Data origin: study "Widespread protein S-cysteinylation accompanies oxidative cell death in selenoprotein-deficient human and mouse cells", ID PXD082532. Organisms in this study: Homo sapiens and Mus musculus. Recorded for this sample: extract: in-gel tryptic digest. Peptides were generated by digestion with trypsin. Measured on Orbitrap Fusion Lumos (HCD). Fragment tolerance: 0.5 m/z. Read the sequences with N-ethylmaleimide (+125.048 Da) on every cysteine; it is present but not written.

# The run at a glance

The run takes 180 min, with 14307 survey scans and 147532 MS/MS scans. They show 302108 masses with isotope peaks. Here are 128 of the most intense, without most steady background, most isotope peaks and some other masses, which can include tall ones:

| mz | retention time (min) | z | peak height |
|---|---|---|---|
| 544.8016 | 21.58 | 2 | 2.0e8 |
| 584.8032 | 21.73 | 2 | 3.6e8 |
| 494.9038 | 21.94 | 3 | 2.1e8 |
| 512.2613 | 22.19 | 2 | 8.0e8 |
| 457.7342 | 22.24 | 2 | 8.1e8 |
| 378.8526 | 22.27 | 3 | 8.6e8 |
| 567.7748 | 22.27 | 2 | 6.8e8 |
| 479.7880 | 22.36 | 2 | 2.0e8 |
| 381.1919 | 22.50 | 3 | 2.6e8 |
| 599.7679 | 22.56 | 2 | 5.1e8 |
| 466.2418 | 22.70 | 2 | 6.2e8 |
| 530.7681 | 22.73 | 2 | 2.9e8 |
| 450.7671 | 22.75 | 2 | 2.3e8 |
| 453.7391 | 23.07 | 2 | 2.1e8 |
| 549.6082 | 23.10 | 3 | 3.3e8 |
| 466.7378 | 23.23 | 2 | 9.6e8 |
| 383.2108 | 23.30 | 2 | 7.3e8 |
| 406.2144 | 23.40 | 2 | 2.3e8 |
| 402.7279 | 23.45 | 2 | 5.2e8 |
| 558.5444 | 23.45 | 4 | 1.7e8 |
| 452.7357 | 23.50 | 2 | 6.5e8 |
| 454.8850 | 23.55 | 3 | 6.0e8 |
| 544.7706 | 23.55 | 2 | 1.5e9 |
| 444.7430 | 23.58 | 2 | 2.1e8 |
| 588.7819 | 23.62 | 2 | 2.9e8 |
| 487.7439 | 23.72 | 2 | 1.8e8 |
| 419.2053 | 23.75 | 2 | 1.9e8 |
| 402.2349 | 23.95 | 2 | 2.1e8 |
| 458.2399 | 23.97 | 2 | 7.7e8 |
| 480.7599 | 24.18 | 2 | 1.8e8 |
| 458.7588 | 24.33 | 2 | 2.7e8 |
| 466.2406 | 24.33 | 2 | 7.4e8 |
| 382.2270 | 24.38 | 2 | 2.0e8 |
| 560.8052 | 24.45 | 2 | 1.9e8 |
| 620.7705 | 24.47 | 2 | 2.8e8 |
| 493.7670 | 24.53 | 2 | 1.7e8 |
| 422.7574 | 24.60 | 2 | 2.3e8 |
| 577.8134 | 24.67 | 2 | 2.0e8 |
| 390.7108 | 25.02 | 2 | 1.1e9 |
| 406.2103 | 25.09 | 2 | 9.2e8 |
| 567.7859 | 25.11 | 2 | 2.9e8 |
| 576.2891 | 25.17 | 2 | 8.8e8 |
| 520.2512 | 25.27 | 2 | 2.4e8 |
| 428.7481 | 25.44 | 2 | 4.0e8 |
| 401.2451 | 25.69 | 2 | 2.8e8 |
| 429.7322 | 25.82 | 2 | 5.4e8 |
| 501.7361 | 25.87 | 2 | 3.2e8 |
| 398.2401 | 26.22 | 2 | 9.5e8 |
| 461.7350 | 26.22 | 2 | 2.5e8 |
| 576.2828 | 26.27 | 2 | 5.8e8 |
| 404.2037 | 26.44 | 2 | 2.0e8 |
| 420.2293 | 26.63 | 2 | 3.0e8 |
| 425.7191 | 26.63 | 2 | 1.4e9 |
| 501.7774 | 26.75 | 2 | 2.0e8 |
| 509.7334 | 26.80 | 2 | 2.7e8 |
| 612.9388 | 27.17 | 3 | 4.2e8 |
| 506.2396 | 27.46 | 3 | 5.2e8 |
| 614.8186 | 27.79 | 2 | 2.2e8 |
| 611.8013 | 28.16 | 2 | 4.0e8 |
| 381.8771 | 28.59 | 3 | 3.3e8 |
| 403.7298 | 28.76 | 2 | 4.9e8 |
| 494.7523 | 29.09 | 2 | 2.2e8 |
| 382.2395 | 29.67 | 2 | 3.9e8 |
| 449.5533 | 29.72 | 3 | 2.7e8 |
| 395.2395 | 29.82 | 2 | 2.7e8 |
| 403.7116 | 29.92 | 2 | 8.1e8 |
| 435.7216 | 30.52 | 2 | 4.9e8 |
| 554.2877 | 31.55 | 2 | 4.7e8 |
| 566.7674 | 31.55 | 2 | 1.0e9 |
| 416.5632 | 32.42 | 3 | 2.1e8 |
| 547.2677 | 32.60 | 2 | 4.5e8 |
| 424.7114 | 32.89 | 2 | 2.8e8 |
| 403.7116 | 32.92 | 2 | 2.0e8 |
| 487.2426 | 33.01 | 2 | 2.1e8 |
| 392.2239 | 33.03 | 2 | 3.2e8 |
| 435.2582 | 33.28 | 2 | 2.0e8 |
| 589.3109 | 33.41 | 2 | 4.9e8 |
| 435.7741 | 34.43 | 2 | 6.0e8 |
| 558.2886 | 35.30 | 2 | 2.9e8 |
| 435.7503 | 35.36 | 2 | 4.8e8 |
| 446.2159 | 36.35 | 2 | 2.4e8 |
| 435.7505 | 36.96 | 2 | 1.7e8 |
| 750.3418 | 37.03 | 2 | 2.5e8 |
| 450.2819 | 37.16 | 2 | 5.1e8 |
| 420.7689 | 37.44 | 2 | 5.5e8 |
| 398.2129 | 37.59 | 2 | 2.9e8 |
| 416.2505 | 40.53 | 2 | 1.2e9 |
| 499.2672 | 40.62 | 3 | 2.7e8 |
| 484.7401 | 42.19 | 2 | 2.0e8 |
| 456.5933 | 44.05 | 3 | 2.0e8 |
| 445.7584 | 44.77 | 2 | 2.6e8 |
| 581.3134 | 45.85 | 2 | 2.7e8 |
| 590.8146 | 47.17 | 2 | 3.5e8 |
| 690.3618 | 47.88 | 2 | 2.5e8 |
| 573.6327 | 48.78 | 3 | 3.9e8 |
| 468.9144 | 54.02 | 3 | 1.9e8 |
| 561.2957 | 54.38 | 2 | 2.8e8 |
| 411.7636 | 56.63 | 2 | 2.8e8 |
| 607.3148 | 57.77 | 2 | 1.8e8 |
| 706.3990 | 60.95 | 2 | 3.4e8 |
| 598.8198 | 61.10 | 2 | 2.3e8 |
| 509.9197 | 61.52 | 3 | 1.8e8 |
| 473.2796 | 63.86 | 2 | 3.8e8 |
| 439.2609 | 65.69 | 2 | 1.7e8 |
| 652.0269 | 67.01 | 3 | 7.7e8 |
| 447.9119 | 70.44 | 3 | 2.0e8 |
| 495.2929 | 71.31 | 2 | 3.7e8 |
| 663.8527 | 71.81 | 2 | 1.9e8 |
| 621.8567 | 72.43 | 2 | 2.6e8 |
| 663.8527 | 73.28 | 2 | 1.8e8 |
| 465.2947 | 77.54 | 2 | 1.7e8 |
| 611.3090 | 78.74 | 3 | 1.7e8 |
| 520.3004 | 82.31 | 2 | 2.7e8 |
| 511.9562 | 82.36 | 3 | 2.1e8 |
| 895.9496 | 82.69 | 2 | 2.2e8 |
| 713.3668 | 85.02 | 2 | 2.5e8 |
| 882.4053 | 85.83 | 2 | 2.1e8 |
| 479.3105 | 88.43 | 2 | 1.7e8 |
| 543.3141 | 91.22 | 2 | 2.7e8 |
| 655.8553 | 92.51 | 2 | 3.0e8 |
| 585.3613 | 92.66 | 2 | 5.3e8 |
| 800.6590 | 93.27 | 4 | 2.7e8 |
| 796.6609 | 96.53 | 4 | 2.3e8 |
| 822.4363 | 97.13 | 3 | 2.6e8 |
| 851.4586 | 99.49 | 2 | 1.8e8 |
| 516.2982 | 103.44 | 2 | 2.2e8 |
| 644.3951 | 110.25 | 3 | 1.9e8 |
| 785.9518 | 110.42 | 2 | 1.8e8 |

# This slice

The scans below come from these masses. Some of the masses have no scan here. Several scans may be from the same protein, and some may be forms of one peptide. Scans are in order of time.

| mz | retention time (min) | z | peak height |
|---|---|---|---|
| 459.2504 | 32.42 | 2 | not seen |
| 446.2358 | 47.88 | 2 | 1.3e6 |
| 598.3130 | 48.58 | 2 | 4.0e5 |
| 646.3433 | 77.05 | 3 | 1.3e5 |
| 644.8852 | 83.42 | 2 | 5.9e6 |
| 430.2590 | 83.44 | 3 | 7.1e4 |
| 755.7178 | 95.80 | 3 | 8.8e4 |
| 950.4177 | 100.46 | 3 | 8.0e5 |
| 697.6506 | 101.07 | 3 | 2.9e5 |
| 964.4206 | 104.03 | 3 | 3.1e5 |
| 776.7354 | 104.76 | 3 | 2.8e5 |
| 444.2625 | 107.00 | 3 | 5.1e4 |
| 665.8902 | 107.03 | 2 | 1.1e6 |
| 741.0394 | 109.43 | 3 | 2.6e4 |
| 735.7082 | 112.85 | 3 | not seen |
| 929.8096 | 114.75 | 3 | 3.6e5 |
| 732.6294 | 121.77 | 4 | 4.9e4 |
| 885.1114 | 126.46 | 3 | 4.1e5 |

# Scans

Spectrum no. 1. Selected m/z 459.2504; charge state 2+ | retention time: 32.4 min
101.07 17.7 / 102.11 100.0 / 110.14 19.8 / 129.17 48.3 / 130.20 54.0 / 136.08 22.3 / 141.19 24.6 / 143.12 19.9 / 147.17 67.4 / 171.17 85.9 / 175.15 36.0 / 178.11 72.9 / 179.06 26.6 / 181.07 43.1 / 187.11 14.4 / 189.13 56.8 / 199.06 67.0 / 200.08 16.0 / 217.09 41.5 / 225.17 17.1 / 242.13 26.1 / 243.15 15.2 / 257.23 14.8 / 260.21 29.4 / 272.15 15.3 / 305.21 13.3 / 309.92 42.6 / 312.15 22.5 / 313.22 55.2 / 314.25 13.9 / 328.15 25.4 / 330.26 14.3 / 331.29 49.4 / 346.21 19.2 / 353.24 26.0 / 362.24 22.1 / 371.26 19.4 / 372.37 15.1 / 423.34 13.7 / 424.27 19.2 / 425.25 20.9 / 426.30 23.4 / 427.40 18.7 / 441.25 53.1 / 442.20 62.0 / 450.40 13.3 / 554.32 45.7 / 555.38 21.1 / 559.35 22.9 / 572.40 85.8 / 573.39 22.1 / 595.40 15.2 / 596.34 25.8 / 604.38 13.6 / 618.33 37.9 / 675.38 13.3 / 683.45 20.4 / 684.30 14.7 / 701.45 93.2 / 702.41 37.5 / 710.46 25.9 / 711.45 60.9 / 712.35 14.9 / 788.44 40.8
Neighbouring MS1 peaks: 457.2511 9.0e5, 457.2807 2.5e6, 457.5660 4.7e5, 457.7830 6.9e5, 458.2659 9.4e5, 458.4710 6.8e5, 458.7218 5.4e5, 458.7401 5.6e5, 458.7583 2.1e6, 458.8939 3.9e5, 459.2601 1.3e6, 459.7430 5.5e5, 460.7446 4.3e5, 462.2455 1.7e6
Annotation: [(147.17, "y1 +K"), (260.21, "y2 +I"), (331.29, "y3 +A"), (572.40, "y5 +LQ"), (701.45, "y6 +E"), (788.44, "y7 +S"), (130.20, "b1 +(ac)-S"), (217.09, "b2 +S"), (346.21, "b3 +E"), (129.17, "y1-H2O"), (313.22, "y3-H2O"), (683.45, "y6-H2O"), (199.06, "b2-H2O"), (328.15, "b3-H2O"), (441.25, "b4-H2O"), (102.11, "a1"), (189.13, "a2"), (450.40, "p-H2O 2+"), (573.39, "y5 isotope"), (702.41, "y6 isotope")]
Plausible peptides:
1. (ac)-SSELQAIK (confidence 0.85)
Source protein: RNA-binding protein Raly (RALY, Q9UKM9, Homo sapiens)

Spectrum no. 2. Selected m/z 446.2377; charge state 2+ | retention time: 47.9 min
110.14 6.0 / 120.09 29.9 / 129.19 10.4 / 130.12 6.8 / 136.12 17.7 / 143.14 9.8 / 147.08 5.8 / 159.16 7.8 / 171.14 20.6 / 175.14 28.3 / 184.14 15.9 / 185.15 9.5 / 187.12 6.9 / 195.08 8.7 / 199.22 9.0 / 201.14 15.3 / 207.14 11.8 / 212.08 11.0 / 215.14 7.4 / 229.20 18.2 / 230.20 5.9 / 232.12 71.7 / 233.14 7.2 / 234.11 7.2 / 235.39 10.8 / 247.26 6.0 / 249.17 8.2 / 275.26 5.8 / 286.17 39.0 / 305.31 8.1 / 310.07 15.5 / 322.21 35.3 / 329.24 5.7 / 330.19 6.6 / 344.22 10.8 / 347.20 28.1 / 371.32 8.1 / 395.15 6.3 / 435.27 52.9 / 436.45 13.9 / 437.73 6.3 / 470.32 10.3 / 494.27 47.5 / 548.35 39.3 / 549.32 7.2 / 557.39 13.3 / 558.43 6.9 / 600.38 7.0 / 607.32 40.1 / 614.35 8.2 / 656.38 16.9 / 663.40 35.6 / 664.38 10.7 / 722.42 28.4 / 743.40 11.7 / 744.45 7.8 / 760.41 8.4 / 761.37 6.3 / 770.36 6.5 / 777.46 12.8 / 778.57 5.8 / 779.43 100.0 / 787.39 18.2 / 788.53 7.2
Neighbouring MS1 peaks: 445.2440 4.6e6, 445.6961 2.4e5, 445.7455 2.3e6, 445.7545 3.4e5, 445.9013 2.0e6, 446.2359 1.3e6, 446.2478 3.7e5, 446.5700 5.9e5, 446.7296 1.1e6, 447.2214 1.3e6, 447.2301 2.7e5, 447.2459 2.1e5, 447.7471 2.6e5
Annotation: [(175.14, "y1 +R"), (322.21, "y2 +F"), (435.27, "y3 +L"), (548.35, "y4 +L"), (663.40, "y5 +D"), (777.46, "y6 +N"), (229.20, "b2 +NN"), (344.22, "b3 +D"), (760.41, "y6-NH3"), (212.08, "b2-NH3"), (201.14, "a2"), (120.09, "immonium F"), (436.45, "y3 isotope"), (549.32, "y4 isotope"), (664.38, "y5 isotope"), (778.57, "y6 isotope")]
Plausible peptides:
1. NNDLLFR (confidence 0.99)
Source protein: Unconventional myosin-Ic (MYO1C, O00159, Homo sapiens) (or a close relative)

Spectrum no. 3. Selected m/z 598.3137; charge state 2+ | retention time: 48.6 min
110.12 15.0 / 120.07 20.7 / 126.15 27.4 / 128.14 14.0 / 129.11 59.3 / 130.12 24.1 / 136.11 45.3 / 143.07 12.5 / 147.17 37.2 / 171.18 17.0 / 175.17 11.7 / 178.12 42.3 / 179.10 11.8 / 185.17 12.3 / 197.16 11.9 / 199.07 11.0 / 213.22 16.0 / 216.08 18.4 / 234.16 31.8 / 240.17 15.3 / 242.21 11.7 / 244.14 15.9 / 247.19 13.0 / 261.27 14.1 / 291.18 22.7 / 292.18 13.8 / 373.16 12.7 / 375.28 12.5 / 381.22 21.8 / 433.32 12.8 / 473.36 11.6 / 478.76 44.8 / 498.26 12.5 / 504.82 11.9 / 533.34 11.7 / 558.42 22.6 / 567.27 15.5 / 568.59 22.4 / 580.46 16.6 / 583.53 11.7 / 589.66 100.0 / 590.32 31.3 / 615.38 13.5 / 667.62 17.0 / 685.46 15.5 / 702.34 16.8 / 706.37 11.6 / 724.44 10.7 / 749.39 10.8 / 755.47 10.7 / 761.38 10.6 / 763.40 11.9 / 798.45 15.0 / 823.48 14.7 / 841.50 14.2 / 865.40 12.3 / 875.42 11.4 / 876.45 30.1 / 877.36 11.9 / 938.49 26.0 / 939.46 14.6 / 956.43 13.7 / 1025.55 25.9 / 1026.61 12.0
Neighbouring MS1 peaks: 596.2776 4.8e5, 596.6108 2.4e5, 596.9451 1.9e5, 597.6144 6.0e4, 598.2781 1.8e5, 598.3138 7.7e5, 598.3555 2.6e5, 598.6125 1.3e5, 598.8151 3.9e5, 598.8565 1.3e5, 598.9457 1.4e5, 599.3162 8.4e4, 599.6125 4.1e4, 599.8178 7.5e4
Annotation: [(147.17, "y1 +K"), (234.16, "y2 +S"), (381.22, "y3 +F"), (724.44, "y6 +ETI"), (823.48, "y7 +V"), (938.49, "y8 +D"), (1025.55, "y9 +S"), (171.18, "b1 +(ac)-K"), (373.16, "b3 +SD"), (702.34, "b6 +VET"), (129.11, "y1-H2O"), (706.37, "y6-H2O"), (240.17, "b2-H2O"), (798.45, "b7-NH3"), (143.07, "a1"), (589.66, "p-H2O 2+"), (120.07, "immonium F"), (939.46, "y8 isotope"), (1026.61, "y9 isotope")]
Plausible peptides:
1. (ac)-KSDVETIFSK (confidence 0.85)
Source protein: RNA-binding protein Raly (RALY, Q9UKM9, Homo sapiens)

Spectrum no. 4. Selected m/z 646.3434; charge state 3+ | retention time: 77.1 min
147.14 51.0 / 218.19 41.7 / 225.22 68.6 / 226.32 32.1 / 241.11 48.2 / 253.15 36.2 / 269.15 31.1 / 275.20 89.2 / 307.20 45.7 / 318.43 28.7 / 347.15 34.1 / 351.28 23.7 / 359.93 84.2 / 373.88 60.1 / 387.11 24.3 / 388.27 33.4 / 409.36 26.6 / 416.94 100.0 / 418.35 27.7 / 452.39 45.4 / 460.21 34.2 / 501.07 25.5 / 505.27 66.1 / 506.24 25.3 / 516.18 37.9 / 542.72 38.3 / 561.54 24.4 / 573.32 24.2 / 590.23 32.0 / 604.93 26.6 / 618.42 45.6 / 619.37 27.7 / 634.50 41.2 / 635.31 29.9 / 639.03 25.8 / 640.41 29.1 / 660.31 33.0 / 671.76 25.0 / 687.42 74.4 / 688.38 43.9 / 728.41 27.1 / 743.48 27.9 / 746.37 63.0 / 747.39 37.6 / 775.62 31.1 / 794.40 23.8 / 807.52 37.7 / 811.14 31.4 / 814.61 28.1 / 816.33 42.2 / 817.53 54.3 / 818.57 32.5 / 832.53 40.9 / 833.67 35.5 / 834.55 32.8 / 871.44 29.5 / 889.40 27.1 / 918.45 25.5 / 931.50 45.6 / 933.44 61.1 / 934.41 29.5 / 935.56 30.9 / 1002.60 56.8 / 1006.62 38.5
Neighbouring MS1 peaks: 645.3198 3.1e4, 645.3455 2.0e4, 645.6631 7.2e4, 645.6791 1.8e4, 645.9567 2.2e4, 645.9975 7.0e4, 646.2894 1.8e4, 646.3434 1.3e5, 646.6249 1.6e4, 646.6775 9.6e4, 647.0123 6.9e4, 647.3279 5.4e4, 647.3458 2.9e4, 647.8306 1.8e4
Annotation: [(147.14, "y1 +K"), (218.19, "y2 +A"), (347.15, "y3 +E"), (460.21, "y4 +I"), (573.32, "y5 +L"), (660.31, "y6 +S"), (807.52, "y7 +M(ox)"), (935.56, "y8 +Q"), (1006.62, "y9 +A"), (253.15, "b2 +(+26)-IL"), (359.93, "b6 2+"), (832.53, "b7 +N"), (416.94, "b7 2+"), (931.50, "b8 +V"), (1002.60, "b9 +A"), (225.22, "a2"), (640.41, "p-H2O 3+")]
Plausible peptides:
1. (+26)-ILEAHQNVAQM(ox)SLIEAK (confidence 0.85)
Source protein: Fermitin family homolog 2 (FERMT2, Q96AC1, Homo sapiens)

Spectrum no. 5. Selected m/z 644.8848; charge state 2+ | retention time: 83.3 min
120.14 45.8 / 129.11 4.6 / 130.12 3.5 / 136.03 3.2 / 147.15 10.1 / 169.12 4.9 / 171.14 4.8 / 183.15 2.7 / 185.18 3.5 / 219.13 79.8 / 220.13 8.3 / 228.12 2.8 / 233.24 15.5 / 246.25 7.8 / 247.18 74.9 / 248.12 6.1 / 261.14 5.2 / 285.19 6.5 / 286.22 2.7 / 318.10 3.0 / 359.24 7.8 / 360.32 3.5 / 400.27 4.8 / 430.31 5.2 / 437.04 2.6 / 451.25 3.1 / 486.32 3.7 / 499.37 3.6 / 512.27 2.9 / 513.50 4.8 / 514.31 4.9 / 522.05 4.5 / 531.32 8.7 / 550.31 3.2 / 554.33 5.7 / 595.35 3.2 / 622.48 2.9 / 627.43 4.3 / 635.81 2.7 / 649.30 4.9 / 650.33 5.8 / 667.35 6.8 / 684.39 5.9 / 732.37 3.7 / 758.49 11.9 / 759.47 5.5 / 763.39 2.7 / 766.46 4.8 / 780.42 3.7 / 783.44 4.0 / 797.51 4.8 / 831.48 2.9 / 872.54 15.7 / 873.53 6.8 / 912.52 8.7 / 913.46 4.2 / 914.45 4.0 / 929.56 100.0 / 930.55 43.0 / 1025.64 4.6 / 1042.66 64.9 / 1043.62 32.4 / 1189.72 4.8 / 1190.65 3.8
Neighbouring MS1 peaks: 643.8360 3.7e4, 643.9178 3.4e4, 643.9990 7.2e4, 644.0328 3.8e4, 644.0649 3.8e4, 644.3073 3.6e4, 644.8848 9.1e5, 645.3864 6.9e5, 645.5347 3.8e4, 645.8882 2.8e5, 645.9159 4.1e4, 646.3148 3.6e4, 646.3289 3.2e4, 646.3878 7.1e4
Annotation: [(147.15, "y1 +K"), (246.25, "y2 +V"), (359.24, "y3 +L"), (430.31, "y4 +A"), (872.54, "y8"), (929.56, "y9 +G"), (1042.66, "y10 +I"), (1189.72, "y11 +F"), (595.35, "y11 2+"), (247.18, "b2 +VF"), (129.11, "y1-H2O"), (228.12, "y2-H2O"), (219.13, "a2"), (831.48, "a8"), (531.32, "b5 or y5"), (758.49, "y7 or b7"), (912.52, "b9-H2O or y9-NH3"), (120.14, "immonium F"), (873.53, "y8 isotope"), (1190.65, "y11 isotope")]
Plausible peptides:
1. VFIGNLNTALVK (confidence 0.98)
Source protein: RNA-binding protein Raly (RALY, Q9UKM9, Homo sapiens) (or a close relative)

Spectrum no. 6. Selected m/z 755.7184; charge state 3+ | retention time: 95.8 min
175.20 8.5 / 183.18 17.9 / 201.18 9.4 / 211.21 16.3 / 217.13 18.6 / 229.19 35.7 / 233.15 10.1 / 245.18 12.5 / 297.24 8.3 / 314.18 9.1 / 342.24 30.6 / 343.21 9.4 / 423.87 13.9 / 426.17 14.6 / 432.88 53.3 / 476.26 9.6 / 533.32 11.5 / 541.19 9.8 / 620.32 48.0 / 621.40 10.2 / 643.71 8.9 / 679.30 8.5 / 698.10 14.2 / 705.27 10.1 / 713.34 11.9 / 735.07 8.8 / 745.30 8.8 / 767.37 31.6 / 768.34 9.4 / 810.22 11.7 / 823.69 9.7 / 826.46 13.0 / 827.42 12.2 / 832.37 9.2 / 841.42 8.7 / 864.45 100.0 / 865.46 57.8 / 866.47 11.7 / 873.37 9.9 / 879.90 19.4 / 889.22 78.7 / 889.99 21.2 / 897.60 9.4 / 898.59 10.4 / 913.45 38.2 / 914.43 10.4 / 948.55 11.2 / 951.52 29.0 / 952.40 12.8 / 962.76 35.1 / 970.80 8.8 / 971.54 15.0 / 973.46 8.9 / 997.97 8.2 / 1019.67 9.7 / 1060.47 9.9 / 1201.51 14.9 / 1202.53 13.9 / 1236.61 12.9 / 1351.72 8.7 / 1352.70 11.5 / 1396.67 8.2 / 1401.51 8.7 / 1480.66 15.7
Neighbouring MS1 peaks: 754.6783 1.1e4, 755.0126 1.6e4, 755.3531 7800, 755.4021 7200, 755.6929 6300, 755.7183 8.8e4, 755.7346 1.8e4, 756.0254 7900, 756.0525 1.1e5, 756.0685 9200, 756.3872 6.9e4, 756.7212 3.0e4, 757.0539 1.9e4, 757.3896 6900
Annotation: [(175.20, "y1 +R"), (476.26, "y4 +TSL"), (533.32, "y5 +G"), (620.32, "y6 +S"), (767.37, "y7 +F"), (864.45, "y8 +P"), (432.88, "y8 2+"), (951.52, "y9 +S"), (1236.61, "y12 +GDL"), (1351.72, "y13 +N(deam)"), (1480.66, "y14 +E"), (889.22, "y17 2+ +PAK"), (962.76, "y18 2+ +F"), (229.19, "b2 +ID"), (342.24, "b3 +I"), (1201.51, "b11"), (823.69, "b15 2+"), (879.90, "y17-H2O 2+"), (201.18, "a2"), (314.18, "a3"), (621.40, "y6 isotope"), (768.34, "y7 isotope"), (865.46, "y8 isotope"), (952.40, "y9 isotope"), (1202.53, "b11 isotope")]
Plausible peptides:
1. IDIFPAKEN(deam)GDLSPFSGTSLR (confidence 0.98)
Source protein: 1-phosphatidylinositol 4,5-bisphosphate phosphodiesterase gamma-1 (PLCG1, P19174, Homo sapiens)

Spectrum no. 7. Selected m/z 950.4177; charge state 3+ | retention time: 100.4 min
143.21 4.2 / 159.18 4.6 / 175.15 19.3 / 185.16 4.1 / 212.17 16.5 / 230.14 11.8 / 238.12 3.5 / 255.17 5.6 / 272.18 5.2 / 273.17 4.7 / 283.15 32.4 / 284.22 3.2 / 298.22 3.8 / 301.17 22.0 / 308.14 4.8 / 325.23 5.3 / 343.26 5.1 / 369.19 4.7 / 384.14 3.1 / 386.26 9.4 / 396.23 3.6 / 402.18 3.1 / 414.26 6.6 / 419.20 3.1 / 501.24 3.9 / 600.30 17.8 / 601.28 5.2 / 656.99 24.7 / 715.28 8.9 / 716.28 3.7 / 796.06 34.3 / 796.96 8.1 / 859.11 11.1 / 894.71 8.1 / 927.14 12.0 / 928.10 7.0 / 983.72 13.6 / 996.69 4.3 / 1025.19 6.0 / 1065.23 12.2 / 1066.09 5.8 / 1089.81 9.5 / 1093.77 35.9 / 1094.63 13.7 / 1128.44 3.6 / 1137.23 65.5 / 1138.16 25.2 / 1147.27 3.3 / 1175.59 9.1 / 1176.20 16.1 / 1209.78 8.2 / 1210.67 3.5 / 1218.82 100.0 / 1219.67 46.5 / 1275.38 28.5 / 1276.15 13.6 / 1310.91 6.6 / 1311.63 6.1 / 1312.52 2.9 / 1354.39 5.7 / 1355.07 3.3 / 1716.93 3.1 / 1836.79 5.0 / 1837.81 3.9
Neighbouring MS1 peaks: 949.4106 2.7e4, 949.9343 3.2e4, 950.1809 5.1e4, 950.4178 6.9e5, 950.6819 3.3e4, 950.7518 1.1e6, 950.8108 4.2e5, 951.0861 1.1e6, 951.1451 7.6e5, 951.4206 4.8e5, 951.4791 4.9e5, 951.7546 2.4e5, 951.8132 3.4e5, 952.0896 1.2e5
Annotation: [(175.15, "y1 +R"), (600.30, "y4 +FYD"), (715.28, "y5 +D"), (656.99, "y9 2+"), (796.06, "y11 2+ +YD"), (927.14, "y13 2+ +FD"), (983.72, "y14 2+ +I"), (1065.23, "y15 2+ +Y"), (1093.77, "y16 2+ +G"), (1137.23, "y17 2+ +S"), (1218.82, "y18 2+ +Y"), (1275.38, "y19 2+ +I"), (1354.39, "y21 2+ +SA"), (143.21, "b2 +AA"), (230.14, "b3 +S"), (301.17, "b4 +A"), (414.26, "b5 +I"), (272.18, "y2-H2O"), (1209.78, "y18-H2O 2+"), (212.17, "b3-H2O"), (283.15, "b4-H2O"), (396.23, "b5-H2O"), (386.26, "a5"), (601.28, "y4 isotope"), (716.28, "y5 isotope")]
Plausible peptides:
1. AASAIYSGYIFDYDYYRDDFYDR (confidence 0.99)
Source protein: RNA-binding protein Raly (RALY, Q9UKM9, Homo sapiens)

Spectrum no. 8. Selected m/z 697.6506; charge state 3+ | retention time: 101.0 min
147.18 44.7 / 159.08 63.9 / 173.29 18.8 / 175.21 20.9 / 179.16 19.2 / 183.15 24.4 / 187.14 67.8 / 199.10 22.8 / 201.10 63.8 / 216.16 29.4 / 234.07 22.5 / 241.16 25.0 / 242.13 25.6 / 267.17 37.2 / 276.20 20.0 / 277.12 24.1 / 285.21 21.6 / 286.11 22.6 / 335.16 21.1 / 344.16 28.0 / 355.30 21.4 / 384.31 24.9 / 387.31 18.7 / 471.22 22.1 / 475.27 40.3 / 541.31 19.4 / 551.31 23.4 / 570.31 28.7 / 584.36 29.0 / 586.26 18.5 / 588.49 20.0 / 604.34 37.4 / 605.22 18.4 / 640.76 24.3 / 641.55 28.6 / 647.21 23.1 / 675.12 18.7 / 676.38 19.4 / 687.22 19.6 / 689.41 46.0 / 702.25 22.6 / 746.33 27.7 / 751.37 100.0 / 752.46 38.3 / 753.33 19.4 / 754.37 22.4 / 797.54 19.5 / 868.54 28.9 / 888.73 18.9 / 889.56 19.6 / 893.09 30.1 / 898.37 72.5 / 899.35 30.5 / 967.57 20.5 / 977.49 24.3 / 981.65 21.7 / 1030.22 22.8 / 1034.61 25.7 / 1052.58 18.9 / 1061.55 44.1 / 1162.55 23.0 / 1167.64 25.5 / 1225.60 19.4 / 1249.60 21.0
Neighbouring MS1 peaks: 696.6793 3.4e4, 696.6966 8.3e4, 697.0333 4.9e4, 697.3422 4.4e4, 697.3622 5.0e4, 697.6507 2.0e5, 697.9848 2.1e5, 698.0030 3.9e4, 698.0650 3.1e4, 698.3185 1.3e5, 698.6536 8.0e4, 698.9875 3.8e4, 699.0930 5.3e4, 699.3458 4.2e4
Annotation: [(147.18, "y1 +K"), (276.20, "y2 +E"), (475.27, "y4 +AQ"), (604.34, "y5 +E"), (751.37, "y6 +F"), (898.37, "y7 +F"), (1061.55, "y8 +Y"), (187.14, "b2 +SV"), (286.11, "b3 +V"), (586.26, "y5-H2O"), (355.30, "b4-H2O"), (570.31, "b6-H2O"), (159.08, "a2"), (605.22, "y5 isotope"), (899.35, "y7 isotope")]
Plausible peptides:
1. SVVSQSVCDYFFEAQEK (confidence 0.99)
Source protein: AP-3 complex subunit mu-1 (AP3M1, Q9Y2T2, Homo sapiens)

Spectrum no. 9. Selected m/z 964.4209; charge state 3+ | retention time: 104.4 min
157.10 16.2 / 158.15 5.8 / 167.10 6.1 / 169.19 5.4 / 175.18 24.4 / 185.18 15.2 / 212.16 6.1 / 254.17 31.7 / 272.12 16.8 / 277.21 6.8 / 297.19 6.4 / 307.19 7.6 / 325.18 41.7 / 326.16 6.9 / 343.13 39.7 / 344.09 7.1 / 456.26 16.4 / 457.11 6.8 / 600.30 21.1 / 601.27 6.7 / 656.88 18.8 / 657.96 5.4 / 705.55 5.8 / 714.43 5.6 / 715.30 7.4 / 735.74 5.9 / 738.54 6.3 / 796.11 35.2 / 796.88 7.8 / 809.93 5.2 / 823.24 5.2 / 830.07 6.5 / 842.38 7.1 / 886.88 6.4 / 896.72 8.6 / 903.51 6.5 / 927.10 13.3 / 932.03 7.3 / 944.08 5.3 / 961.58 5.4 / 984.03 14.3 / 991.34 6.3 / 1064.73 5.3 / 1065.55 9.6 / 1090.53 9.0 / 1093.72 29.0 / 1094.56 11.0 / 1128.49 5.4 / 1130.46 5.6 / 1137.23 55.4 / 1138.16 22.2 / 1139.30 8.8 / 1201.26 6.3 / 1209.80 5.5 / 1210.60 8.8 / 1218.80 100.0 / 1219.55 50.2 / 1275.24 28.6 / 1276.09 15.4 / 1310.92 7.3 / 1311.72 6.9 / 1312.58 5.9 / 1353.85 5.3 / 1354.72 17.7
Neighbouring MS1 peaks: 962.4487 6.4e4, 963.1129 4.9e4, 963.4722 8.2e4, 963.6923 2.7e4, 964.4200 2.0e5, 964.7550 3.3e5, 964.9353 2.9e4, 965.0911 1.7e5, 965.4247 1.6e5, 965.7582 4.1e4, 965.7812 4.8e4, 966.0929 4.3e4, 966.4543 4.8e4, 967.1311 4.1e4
Relative to scan 7, this peptide measures about 42.01 Da heavier. Shared peaks include scan 7's y4, y5, y9 2+, y11 2+, y16 2+, y17 2+, y18 2+ and y19 2+. Moved by the same mass: scan 7's b2 to 185.18, b3 to 272.12, b4 to 343.13, b5 to 456.26.
Annotation: [(175.18, "y1 +R"), (600.30, "y4 +FYD"), (715.30, "y5 +D"), (656.88, "y9 2+"), (714.43, "y10 2+ +D"), (796.11, "y11 2+ +Y"), (1093.72, "y16 2+"), (1137.23, "y17 2+ +S"), (1218.80, "y18 2+ +Y"), (1275.24, "y19 2+ +I"), (185.18, "b2 +(ac)-AA"), (272.12, "b3 +S"), (343.13, "b4 +A"), (456.26, "b5 +I"), (1219.55, "b20 2+"), (167.10, "b2-H2O"), (254.17, "b3-H2O"), (325.18, "b4-H2O"), (157.10, "a2 or y1-H2O"), (927.10, "y13 2+ or y22 3+"), (457.11, "b5 isotope")]
Plausible peptides:
1. (ac)-AASAIYSGYIFDYDYYRDDFYDR (confidence 0.85)
Source protein: RNA-binding protein Raly (RALY, Q9UKM9, Homo sapiens)

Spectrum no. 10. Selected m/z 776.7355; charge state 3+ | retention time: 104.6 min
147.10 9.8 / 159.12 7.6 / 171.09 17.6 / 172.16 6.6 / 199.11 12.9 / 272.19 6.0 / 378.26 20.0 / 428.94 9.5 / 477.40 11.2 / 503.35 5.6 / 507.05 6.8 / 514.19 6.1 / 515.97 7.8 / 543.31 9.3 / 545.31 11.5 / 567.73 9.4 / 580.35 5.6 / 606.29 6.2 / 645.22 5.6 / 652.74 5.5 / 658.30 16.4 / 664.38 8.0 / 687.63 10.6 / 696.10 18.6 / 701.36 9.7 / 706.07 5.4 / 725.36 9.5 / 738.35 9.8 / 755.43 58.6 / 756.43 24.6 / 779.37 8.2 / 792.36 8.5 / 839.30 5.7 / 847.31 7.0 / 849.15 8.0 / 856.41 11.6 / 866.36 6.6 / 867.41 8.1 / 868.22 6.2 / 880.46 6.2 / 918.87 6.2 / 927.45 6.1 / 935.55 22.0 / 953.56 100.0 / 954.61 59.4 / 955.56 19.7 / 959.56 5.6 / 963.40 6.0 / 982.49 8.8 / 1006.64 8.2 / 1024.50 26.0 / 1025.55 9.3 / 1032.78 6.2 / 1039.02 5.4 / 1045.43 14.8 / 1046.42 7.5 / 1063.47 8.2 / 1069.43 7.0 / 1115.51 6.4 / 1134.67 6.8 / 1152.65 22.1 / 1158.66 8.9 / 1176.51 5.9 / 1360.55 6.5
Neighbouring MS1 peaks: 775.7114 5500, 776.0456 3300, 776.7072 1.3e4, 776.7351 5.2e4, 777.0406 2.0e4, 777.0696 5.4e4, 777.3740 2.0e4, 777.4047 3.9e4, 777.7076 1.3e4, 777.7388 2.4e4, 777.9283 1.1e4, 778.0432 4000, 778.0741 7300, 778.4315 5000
Annotation: [(545.31, "y4"), (658.30, "y5 +L"), (755.43, "y6 +P"), (378.26, "y6 2+"), (856.41, "y7 +T"), (428.94, "y7 2+"), (953.56, "y8 +P"), (477.40, "y8 2+"), (1024.50, "y9 +A"), (1152.65, "y10 +Q"), (171.09, "b2 +GL"), (272.19, "b3 +T"), (847.31, "b7"), (1063.47, "b9 +DT"), (1176.51, "b10 +L"), (652.74, "b11 2+ +Q"), (738.35, "y6-NH3"), (935.55, "y8-H2O"), (1006.64, "y9-H2O"), (1134.67, "y10-H2O"), (701.36, "b6-NH3"), (1045.43, "b9-H2O"), (543.31, "a5"), (159.12, "immonium W"), (756.43, "y6 isotope"), (954.61, "y8 isotope"), (1025.55, "y9 isotope"), (1046.42, "b9-H2O isotope")]
Plausible peptides:
1. GLTWLM(ox)EDTLQAPTPLQIER (confidence 0.99)
Source protein: 1-phosphatidylinositol 4,5-bisphosphate phosphodiesterase gamma-1 (PLCG1, P19174, Homo sapiens)

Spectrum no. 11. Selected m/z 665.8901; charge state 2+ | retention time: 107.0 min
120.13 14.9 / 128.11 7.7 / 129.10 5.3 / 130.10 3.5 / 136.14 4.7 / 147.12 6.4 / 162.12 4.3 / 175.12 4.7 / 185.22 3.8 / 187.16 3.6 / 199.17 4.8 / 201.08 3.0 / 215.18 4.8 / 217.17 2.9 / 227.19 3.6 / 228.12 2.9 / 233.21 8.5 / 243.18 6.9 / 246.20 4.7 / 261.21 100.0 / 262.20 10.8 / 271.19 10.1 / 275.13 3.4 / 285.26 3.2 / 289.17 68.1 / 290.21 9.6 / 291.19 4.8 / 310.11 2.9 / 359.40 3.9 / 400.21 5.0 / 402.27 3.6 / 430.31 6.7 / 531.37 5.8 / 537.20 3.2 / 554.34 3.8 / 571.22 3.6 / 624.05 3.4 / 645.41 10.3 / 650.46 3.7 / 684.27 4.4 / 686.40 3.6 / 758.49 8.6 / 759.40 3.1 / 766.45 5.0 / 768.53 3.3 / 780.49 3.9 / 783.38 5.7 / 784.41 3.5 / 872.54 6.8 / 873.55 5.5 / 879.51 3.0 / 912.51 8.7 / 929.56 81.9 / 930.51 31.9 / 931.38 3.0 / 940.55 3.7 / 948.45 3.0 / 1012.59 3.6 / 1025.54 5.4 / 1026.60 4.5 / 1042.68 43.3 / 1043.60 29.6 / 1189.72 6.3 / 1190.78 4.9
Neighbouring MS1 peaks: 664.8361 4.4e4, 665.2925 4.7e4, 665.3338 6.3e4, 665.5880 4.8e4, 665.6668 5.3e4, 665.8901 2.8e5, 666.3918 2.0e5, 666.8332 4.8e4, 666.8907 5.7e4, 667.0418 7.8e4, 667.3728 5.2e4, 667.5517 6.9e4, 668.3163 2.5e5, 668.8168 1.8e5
Relative to scan 5, this peptide measures about 42.01 Da heavier. Recurring here: that scan's y1, y2, y3, y4, y8, y9, y10 and y11. Shifted by that mass: that scan's b2 to 289.17.
Annotation: [(147.12, "y1 +K"), (246.20, "y2 +V"), (359.40, "y3 +L"), (430.31, "y4 +A"), (531.37, "y5 +T"), (645.41, "y6 +N"), (758.49, "y7 +L"), (872.54, "y8 +N"), (929.56, "y9 +G"), (1042.68, "y10 +I"), (1189.72, "y11 +F"), (289.17, "b2 +(ac)-VF"), (402.27, "b3 +I"), (686.40, "b6 +GNL"), (912.51, "y9-NH3"), (1025.54, "y10-NH3"), (271.19, "b2-H2O"), (783.38, "b7-NH3"), (261.21, "a2"), (120.13, "immonium F"), (759.40, "y7 isotope"), (784.41, "b7-NH3 isotope"), (930.51, "y9 isotope"), (1026.60, "y10-NH3 isotope"), (1043.60, "y10 isotope"), (1190.78, "y11 isotope")]
Plausible peptides:
1. (ac)-VFIGNLNTALVK (confidence 0.90)
Source protein: RNA-binding protein Raly (RALY, Q9UKM9, Homo sapiens) (or a close relative)

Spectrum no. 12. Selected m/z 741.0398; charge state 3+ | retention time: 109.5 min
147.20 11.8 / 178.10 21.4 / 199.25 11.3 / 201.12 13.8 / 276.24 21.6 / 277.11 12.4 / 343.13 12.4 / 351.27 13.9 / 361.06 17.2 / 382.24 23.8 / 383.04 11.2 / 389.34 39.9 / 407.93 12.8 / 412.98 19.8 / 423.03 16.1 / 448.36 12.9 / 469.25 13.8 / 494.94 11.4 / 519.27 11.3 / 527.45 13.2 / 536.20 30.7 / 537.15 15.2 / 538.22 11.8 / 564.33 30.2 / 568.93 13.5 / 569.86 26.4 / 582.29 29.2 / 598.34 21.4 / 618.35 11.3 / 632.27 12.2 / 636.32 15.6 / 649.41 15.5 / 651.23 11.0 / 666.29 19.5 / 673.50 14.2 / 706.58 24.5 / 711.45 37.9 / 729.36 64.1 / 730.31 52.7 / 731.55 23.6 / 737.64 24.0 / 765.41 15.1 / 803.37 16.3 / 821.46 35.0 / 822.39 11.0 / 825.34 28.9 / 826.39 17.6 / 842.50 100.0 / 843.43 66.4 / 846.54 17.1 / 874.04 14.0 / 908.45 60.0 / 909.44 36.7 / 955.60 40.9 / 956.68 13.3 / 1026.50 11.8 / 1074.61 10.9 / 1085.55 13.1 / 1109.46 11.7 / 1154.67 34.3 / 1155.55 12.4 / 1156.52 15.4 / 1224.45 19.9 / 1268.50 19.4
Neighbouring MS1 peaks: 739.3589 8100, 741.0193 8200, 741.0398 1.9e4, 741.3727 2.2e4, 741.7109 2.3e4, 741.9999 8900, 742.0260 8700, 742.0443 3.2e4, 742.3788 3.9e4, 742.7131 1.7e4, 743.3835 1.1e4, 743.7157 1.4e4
Annotation: [(147.20, "y1 +K"), (276.24, "y2 +E"), (389.34, "y3 +L"), (536.20, "y4 +F"), (649.41, "y5 +I"), (821.46, "y7 +GD"), (908.45, "y8 +S"), (568.93, "y9 2+ +C"), (598.34, "b5"), (1085.55, "b9"), (729.36, "b12 2+ +CSG"), (519.27, "y4-NH3"), (803.37, "y7-H2O or y13-H2O 2+"), (822.39, "y7 isotope"), (909.44, "y8 isotope")]
Plausible peptides:
1. M(ox)IHSLFLINCSGDIFLEK (confidence 0.98)
Source protein: AP-3 complex subunit mu-1 (AP3M1, Q9Y2T2, Homo sapiens)

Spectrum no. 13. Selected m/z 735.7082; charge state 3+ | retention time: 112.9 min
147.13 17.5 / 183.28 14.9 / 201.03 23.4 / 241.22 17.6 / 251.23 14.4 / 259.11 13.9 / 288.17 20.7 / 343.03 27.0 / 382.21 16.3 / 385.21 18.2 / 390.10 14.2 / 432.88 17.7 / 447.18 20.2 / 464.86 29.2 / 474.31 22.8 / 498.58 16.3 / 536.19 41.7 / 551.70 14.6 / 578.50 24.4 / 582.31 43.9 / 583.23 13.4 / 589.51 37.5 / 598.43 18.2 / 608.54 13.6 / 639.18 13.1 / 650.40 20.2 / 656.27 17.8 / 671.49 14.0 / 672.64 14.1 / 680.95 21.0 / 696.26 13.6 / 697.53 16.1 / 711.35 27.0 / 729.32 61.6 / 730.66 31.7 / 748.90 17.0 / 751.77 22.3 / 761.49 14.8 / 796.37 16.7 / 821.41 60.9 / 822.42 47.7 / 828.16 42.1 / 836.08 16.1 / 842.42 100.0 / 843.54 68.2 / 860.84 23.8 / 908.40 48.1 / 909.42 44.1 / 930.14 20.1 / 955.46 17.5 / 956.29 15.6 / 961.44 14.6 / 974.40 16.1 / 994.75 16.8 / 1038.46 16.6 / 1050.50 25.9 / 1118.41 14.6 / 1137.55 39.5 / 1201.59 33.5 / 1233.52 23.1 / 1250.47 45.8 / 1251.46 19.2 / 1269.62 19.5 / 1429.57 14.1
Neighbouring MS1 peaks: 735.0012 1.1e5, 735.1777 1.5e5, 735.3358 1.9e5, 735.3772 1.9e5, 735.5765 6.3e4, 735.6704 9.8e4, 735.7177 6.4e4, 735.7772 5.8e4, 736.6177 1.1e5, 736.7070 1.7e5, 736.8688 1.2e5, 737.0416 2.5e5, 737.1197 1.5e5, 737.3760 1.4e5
Compared with scan 12, the neutral mass is about 15.99 Da lighter. Shared peaks include scan 12's y1, y4, y7 and y8. Shifted by that mass: scan 12's b5 to 582.31.
Annotation: [(147.13, "y1 +K"), (536.19, "y4 +FLE"), (821.41, "y7 +GDI"), (908.40, "y8 +S"), (1250.47, "y10 +NC"), (382.21, "b3 +MIH"), (582.31, "b5 +SL"), (729.32, "b6 +F"), (842.42, "b7 +L"), (955.46, "b8 +I"), (259.11, "y2-NH3"), (1233.52, "y10-NH3"), (711.35, "b6-H2O"), (583.23, "b5 isotope"), (843.54, "b7 isotope"), (1251.46, "y10 isotope")]
Plausible peptides:
1. MIHSLFLINCSGDIFLEK (confidence 0.99)
Source protein: AP-3 complex subunit mu-1 (AP3M1, Q9Y2T2, Homo sapiens)

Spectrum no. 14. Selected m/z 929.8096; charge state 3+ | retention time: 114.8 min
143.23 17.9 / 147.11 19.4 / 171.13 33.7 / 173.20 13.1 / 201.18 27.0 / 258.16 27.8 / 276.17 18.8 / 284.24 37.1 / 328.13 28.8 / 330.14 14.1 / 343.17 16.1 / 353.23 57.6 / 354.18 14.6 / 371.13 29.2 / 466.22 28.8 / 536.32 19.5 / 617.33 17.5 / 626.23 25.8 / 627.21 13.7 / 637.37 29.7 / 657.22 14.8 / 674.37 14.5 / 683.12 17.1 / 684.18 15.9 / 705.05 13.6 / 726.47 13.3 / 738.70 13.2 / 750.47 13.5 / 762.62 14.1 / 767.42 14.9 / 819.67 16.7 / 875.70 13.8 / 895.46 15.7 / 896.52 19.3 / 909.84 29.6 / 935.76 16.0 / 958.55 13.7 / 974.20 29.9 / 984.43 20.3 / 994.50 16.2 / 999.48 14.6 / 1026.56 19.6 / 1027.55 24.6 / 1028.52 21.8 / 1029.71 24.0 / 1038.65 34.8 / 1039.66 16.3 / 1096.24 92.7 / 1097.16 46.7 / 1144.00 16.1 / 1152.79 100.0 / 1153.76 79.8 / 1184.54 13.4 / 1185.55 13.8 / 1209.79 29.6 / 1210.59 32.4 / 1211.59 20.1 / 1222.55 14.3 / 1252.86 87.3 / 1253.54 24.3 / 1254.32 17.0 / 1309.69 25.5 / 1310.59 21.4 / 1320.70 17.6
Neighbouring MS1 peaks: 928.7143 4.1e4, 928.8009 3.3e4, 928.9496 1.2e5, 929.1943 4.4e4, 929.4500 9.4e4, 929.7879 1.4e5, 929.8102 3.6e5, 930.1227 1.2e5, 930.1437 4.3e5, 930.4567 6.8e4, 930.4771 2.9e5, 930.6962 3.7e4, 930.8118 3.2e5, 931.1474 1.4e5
Annotation: [(147.11, "y1 +K"), (276.17, "y2 +E"), (536.32, "y4 +FL"), (637.37, "y5 +T"), (750.47, "y6 +L"), (1320.70, "y12"), (909.84, "y15 2+ +CLR"), (974.20, "y16 2+ +E"), (1038.65, "y17 2+ +E"), (1096.24, "y18 2+ +D"), (1152.79, "y19 2+ +L"), (1252.86, "y21 2+ +SI"), (171.13, "b2 +GI"), (284.24, "b3 +I"), (258.16, "y2-H2O"), (353.23, "b4-H2O"), (466.22, "b5-H2O"), (371.13, "b4 or y3-H2O"), (354.18, "b4-H2O isotope")]
Plausible peptides:
1. GIISILDEECLRPGEATDLTFLEK (confidence 0.99)
Source protein: Unconventional myosin-Ic (MYO1C, O00159, Homo sapiens)

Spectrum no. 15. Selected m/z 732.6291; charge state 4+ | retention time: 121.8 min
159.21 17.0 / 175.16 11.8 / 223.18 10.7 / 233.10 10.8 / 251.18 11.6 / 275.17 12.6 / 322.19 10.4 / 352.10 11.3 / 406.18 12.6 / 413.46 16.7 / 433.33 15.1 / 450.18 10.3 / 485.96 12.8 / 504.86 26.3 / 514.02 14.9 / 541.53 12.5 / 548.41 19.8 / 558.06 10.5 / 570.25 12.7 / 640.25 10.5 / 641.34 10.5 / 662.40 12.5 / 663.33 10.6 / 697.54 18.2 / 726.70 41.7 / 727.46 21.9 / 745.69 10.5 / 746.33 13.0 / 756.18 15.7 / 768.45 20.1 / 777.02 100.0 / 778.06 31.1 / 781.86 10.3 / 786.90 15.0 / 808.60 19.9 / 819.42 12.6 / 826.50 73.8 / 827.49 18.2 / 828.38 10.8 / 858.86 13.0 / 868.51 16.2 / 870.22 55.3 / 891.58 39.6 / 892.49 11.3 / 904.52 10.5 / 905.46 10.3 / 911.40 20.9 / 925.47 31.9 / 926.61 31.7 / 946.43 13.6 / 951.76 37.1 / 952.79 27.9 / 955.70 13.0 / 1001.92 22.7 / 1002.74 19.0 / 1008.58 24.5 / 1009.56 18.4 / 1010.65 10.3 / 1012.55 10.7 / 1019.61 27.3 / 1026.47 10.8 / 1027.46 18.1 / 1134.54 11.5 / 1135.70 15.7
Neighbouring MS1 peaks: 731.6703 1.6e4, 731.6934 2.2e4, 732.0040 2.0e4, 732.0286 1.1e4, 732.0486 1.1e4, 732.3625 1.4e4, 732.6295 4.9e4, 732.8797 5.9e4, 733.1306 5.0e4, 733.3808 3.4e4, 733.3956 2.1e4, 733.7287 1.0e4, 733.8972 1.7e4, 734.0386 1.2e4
Relative to scan 2, the neutral mass is about 2036.03 Da heavier. Shared peaks include scan 2's y1, y2 and y4.
Annotation: [(175.16, "y1 +R"), (322.19, "y2 +F"), (548.41, "y4 +LL"), (891.58, "y7 +NND"), (1019.61, "y8 +K"), (1134.54, "y9 +D"), (726.70, "y12 2+ +GFL"), (777.02, "y13 2+ +T"), (870.22, "y15 2+ +SV"), (951.76, "y16 2+ +Y"), (1001.92, "y17 2+ +T"), (406.18, "b3 +(ac)-LLH"), (640.25, "b5 +YA"), (697.54, "b6 +G"), (925.47, "b8 +EV"), (1026.47, "b9 +T"), (514.02, "b9 2+"), (251.18, "b2-H2O"), (1008.58, "b9-H2O"), (826.50, "b7 or y14 2+"), (892.49, "y7 isotope"), (1009.56, "b9-H2O isotope")]
Plausible peptides:
1. (ac)-LLHYAGEVTYSVTGFLDKNNDLLFR (confidence 0.65)
Source protein: Unconventional myosin-Ic (MYO1C, O00159, Homo sapiens), if the peptide is right

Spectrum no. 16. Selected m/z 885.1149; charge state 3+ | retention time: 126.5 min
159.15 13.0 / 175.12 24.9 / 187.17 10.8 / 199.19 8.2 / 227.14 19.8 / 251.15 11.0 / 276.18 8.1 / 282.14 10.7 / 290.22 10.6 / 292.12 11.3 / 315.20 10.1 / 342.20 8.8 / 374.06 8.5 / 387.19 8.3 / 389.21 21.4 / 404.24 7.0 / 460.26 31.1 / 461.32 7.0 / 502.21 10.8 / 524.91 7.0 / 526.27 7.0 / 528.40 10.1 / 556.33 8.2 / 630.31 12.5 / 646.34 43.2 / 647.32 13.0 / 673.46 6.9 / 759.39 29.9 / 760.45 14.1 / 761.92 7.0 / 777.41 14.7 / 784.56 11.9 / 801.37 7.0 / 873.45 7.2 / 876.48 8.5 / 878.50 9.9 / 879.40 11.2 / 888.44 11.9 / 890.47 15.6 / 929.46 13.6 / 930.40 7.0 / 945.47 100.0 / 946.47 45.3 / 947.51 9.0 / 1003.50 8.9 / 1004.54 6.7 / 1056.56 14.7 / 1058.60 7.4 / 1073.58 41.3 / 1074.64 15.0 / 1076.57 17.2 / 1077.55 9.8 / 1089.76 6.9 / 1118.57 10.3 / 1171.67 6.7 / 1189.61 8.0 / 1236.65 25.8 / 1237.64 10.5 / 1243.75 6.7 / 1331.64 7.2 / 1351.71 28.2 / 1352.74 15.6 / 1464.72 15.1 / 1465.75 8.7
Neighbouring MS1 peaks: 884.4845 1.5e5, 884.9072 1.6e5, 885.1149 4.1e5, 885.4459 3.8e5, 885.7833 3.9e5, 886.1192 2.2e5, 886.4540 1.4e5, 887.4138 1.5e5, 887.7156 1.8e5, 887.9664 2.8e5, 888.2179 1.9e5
Annotation: [(175.12, "y1 +R"), (290.22, "y2 +D"), (389.21, "y3 +V"), (460.26, "y4 +A"), (646.34, "y5 +W"), (759.39, "y6 +L"), (888.44, "y7 +E"), (945.47, "y8 +G"), (1073.58, "y9 +Q"), (1236.65, "y10 +Y"), (1351.71, "y11 +D"), (1464.72, "y12 +L"), (187.17, "b2 +VS"), (199.19, "b4 2+ +LP"), (526.27, "b5 +E"), (673.46, "b6 +F"), (801.37, "b7 +Q"), (929.46, "b8 +Q"), (1076.57, "b9 +F"), (1189.61, "b10 +L"), (1056.56, "y9-NH3"), (282.14, "b3-H2O"), (1058.60, "b9-H2O"), (1171.67, "b10-H2O"), (879.40, "p-H2O 3+"), (159.15, "immonium W"), (461.32, "y4 isotope"), (647.32, "y5 isotope"), (760.45, "y6 isotope"), (930.40, "b8 isotope"), (946.47, "y8 isotope"), (1074.64, "y9 isotope"), (1077.55, "b9 isotope"), (1237.64, "y10 isotope"), (1352.74, "y11 isotope"), (1465.75, "y12 isotope")]
Plausible peptides:
1. VSLPEFQQFLLDYQGELWAVDR (confidence 0.99)
Source protein: 1-phosphatidylinositol 4,5-bisphosphate phosphodiesterase gamma-1 (PLCG1, P19174, Homo sapiens)

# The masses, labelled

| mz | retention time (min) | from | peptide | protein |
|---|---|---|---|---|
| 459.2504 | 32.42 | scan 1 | (ac)-SSELQAIK | RALY |
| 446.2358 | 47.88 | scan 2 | NNDLLFR | MYO1C (or a close relative) |
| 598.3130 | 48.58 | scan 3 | (ac)-KSDVETIFSK | RALY |
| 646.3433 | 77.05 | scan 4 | (+26)-ILEAHQNVAQM(ox)SLIEAK | FERMT2 |
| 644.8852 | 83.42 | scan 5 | VFIGNLNTALVK | RALY (or a close relative) |
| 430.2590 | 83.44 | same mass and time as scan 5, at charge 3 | VFIGNLNTALVK | RALY (or a close relative) |
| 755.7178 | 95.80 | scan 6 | IDIFPAKEN(deam)GDLSPFSGTSLR | PLCG1 |
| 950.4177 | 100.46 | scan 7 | AASAIYSGYIFDYDYYRDDFYDR | RALY |
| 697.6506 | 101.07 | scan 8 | SVVSQSVCDYFFEAQEK | AP3M1 |
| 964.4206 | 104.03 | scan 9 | (ac)-AASAIYSGYIFDYDYYRDDFYDR | RALY |
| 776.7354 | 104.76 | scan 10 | GLTWLM(ox)EDTLQAPTPLQIER | PLCG1 |
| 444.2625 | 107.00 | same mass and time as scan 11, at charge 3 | (ac)-VFIGNLNTALVK | RALY (or a close relative) |
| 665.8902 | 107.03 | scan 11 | (ac)-VFIGNLNTALVK | RALY (or a close relative) |
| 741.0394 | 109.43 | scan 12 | M(ox)IHSLFLINCSGDIFLEK | AP3M1 |
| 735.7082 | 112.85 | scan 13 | MIHSLFLINCSGDIFLEK | AP3M1 |
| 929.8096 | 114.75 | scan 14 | GIISILDEECLRPGEATDLTFLEK | MYO1C |
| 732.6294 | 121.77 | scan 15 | (ac)-LLHYAGEVTYSVTGFLDKNNDLLFR (uncertain) | MYO1C, if the peptide is right |
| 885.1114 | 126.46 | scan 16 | VSLPEFQQFLLDYQGELWAVDR | PLCG1 |

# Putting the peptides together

- Scans 1, 3, 5, 7, 9 and 11: 4 peptides of RNA-binding protein Raly (RALY, Q9UKM9, Homo sapiens). These scans cover residues 23-44, 104-126 and 184-191 of its 306 residues. 1 of the peptides could also come from a close relative.
- Scans 2 and 14: 2 peptides of Unconventional myosin-Ic (MYO1C, O00159, Homo sapiens). These scans cover residues 489-512 and 562-568 of its 1063 residues. 1 of the peptides could also come from a close relative. Scan 15 may belong here too.
- Scans 6, 10 and 16: 3 peptides of 1-phosphatidylinositol 4,5-bisphosphate phosphodiesterase gamma-1 (PLCG1, P19174, Homo sapiens). These scans cover residues 136-155, 249-270 and 1209-1229 of its 1290 residues.
- Scans 8, 12 and 13: 2 peptides of AP-3 complex subunit mu-1 (AP3M1, Q9Y2T2, Homo sapiens). These scans cover residues 1-18 and 22-38 of its 418 residues.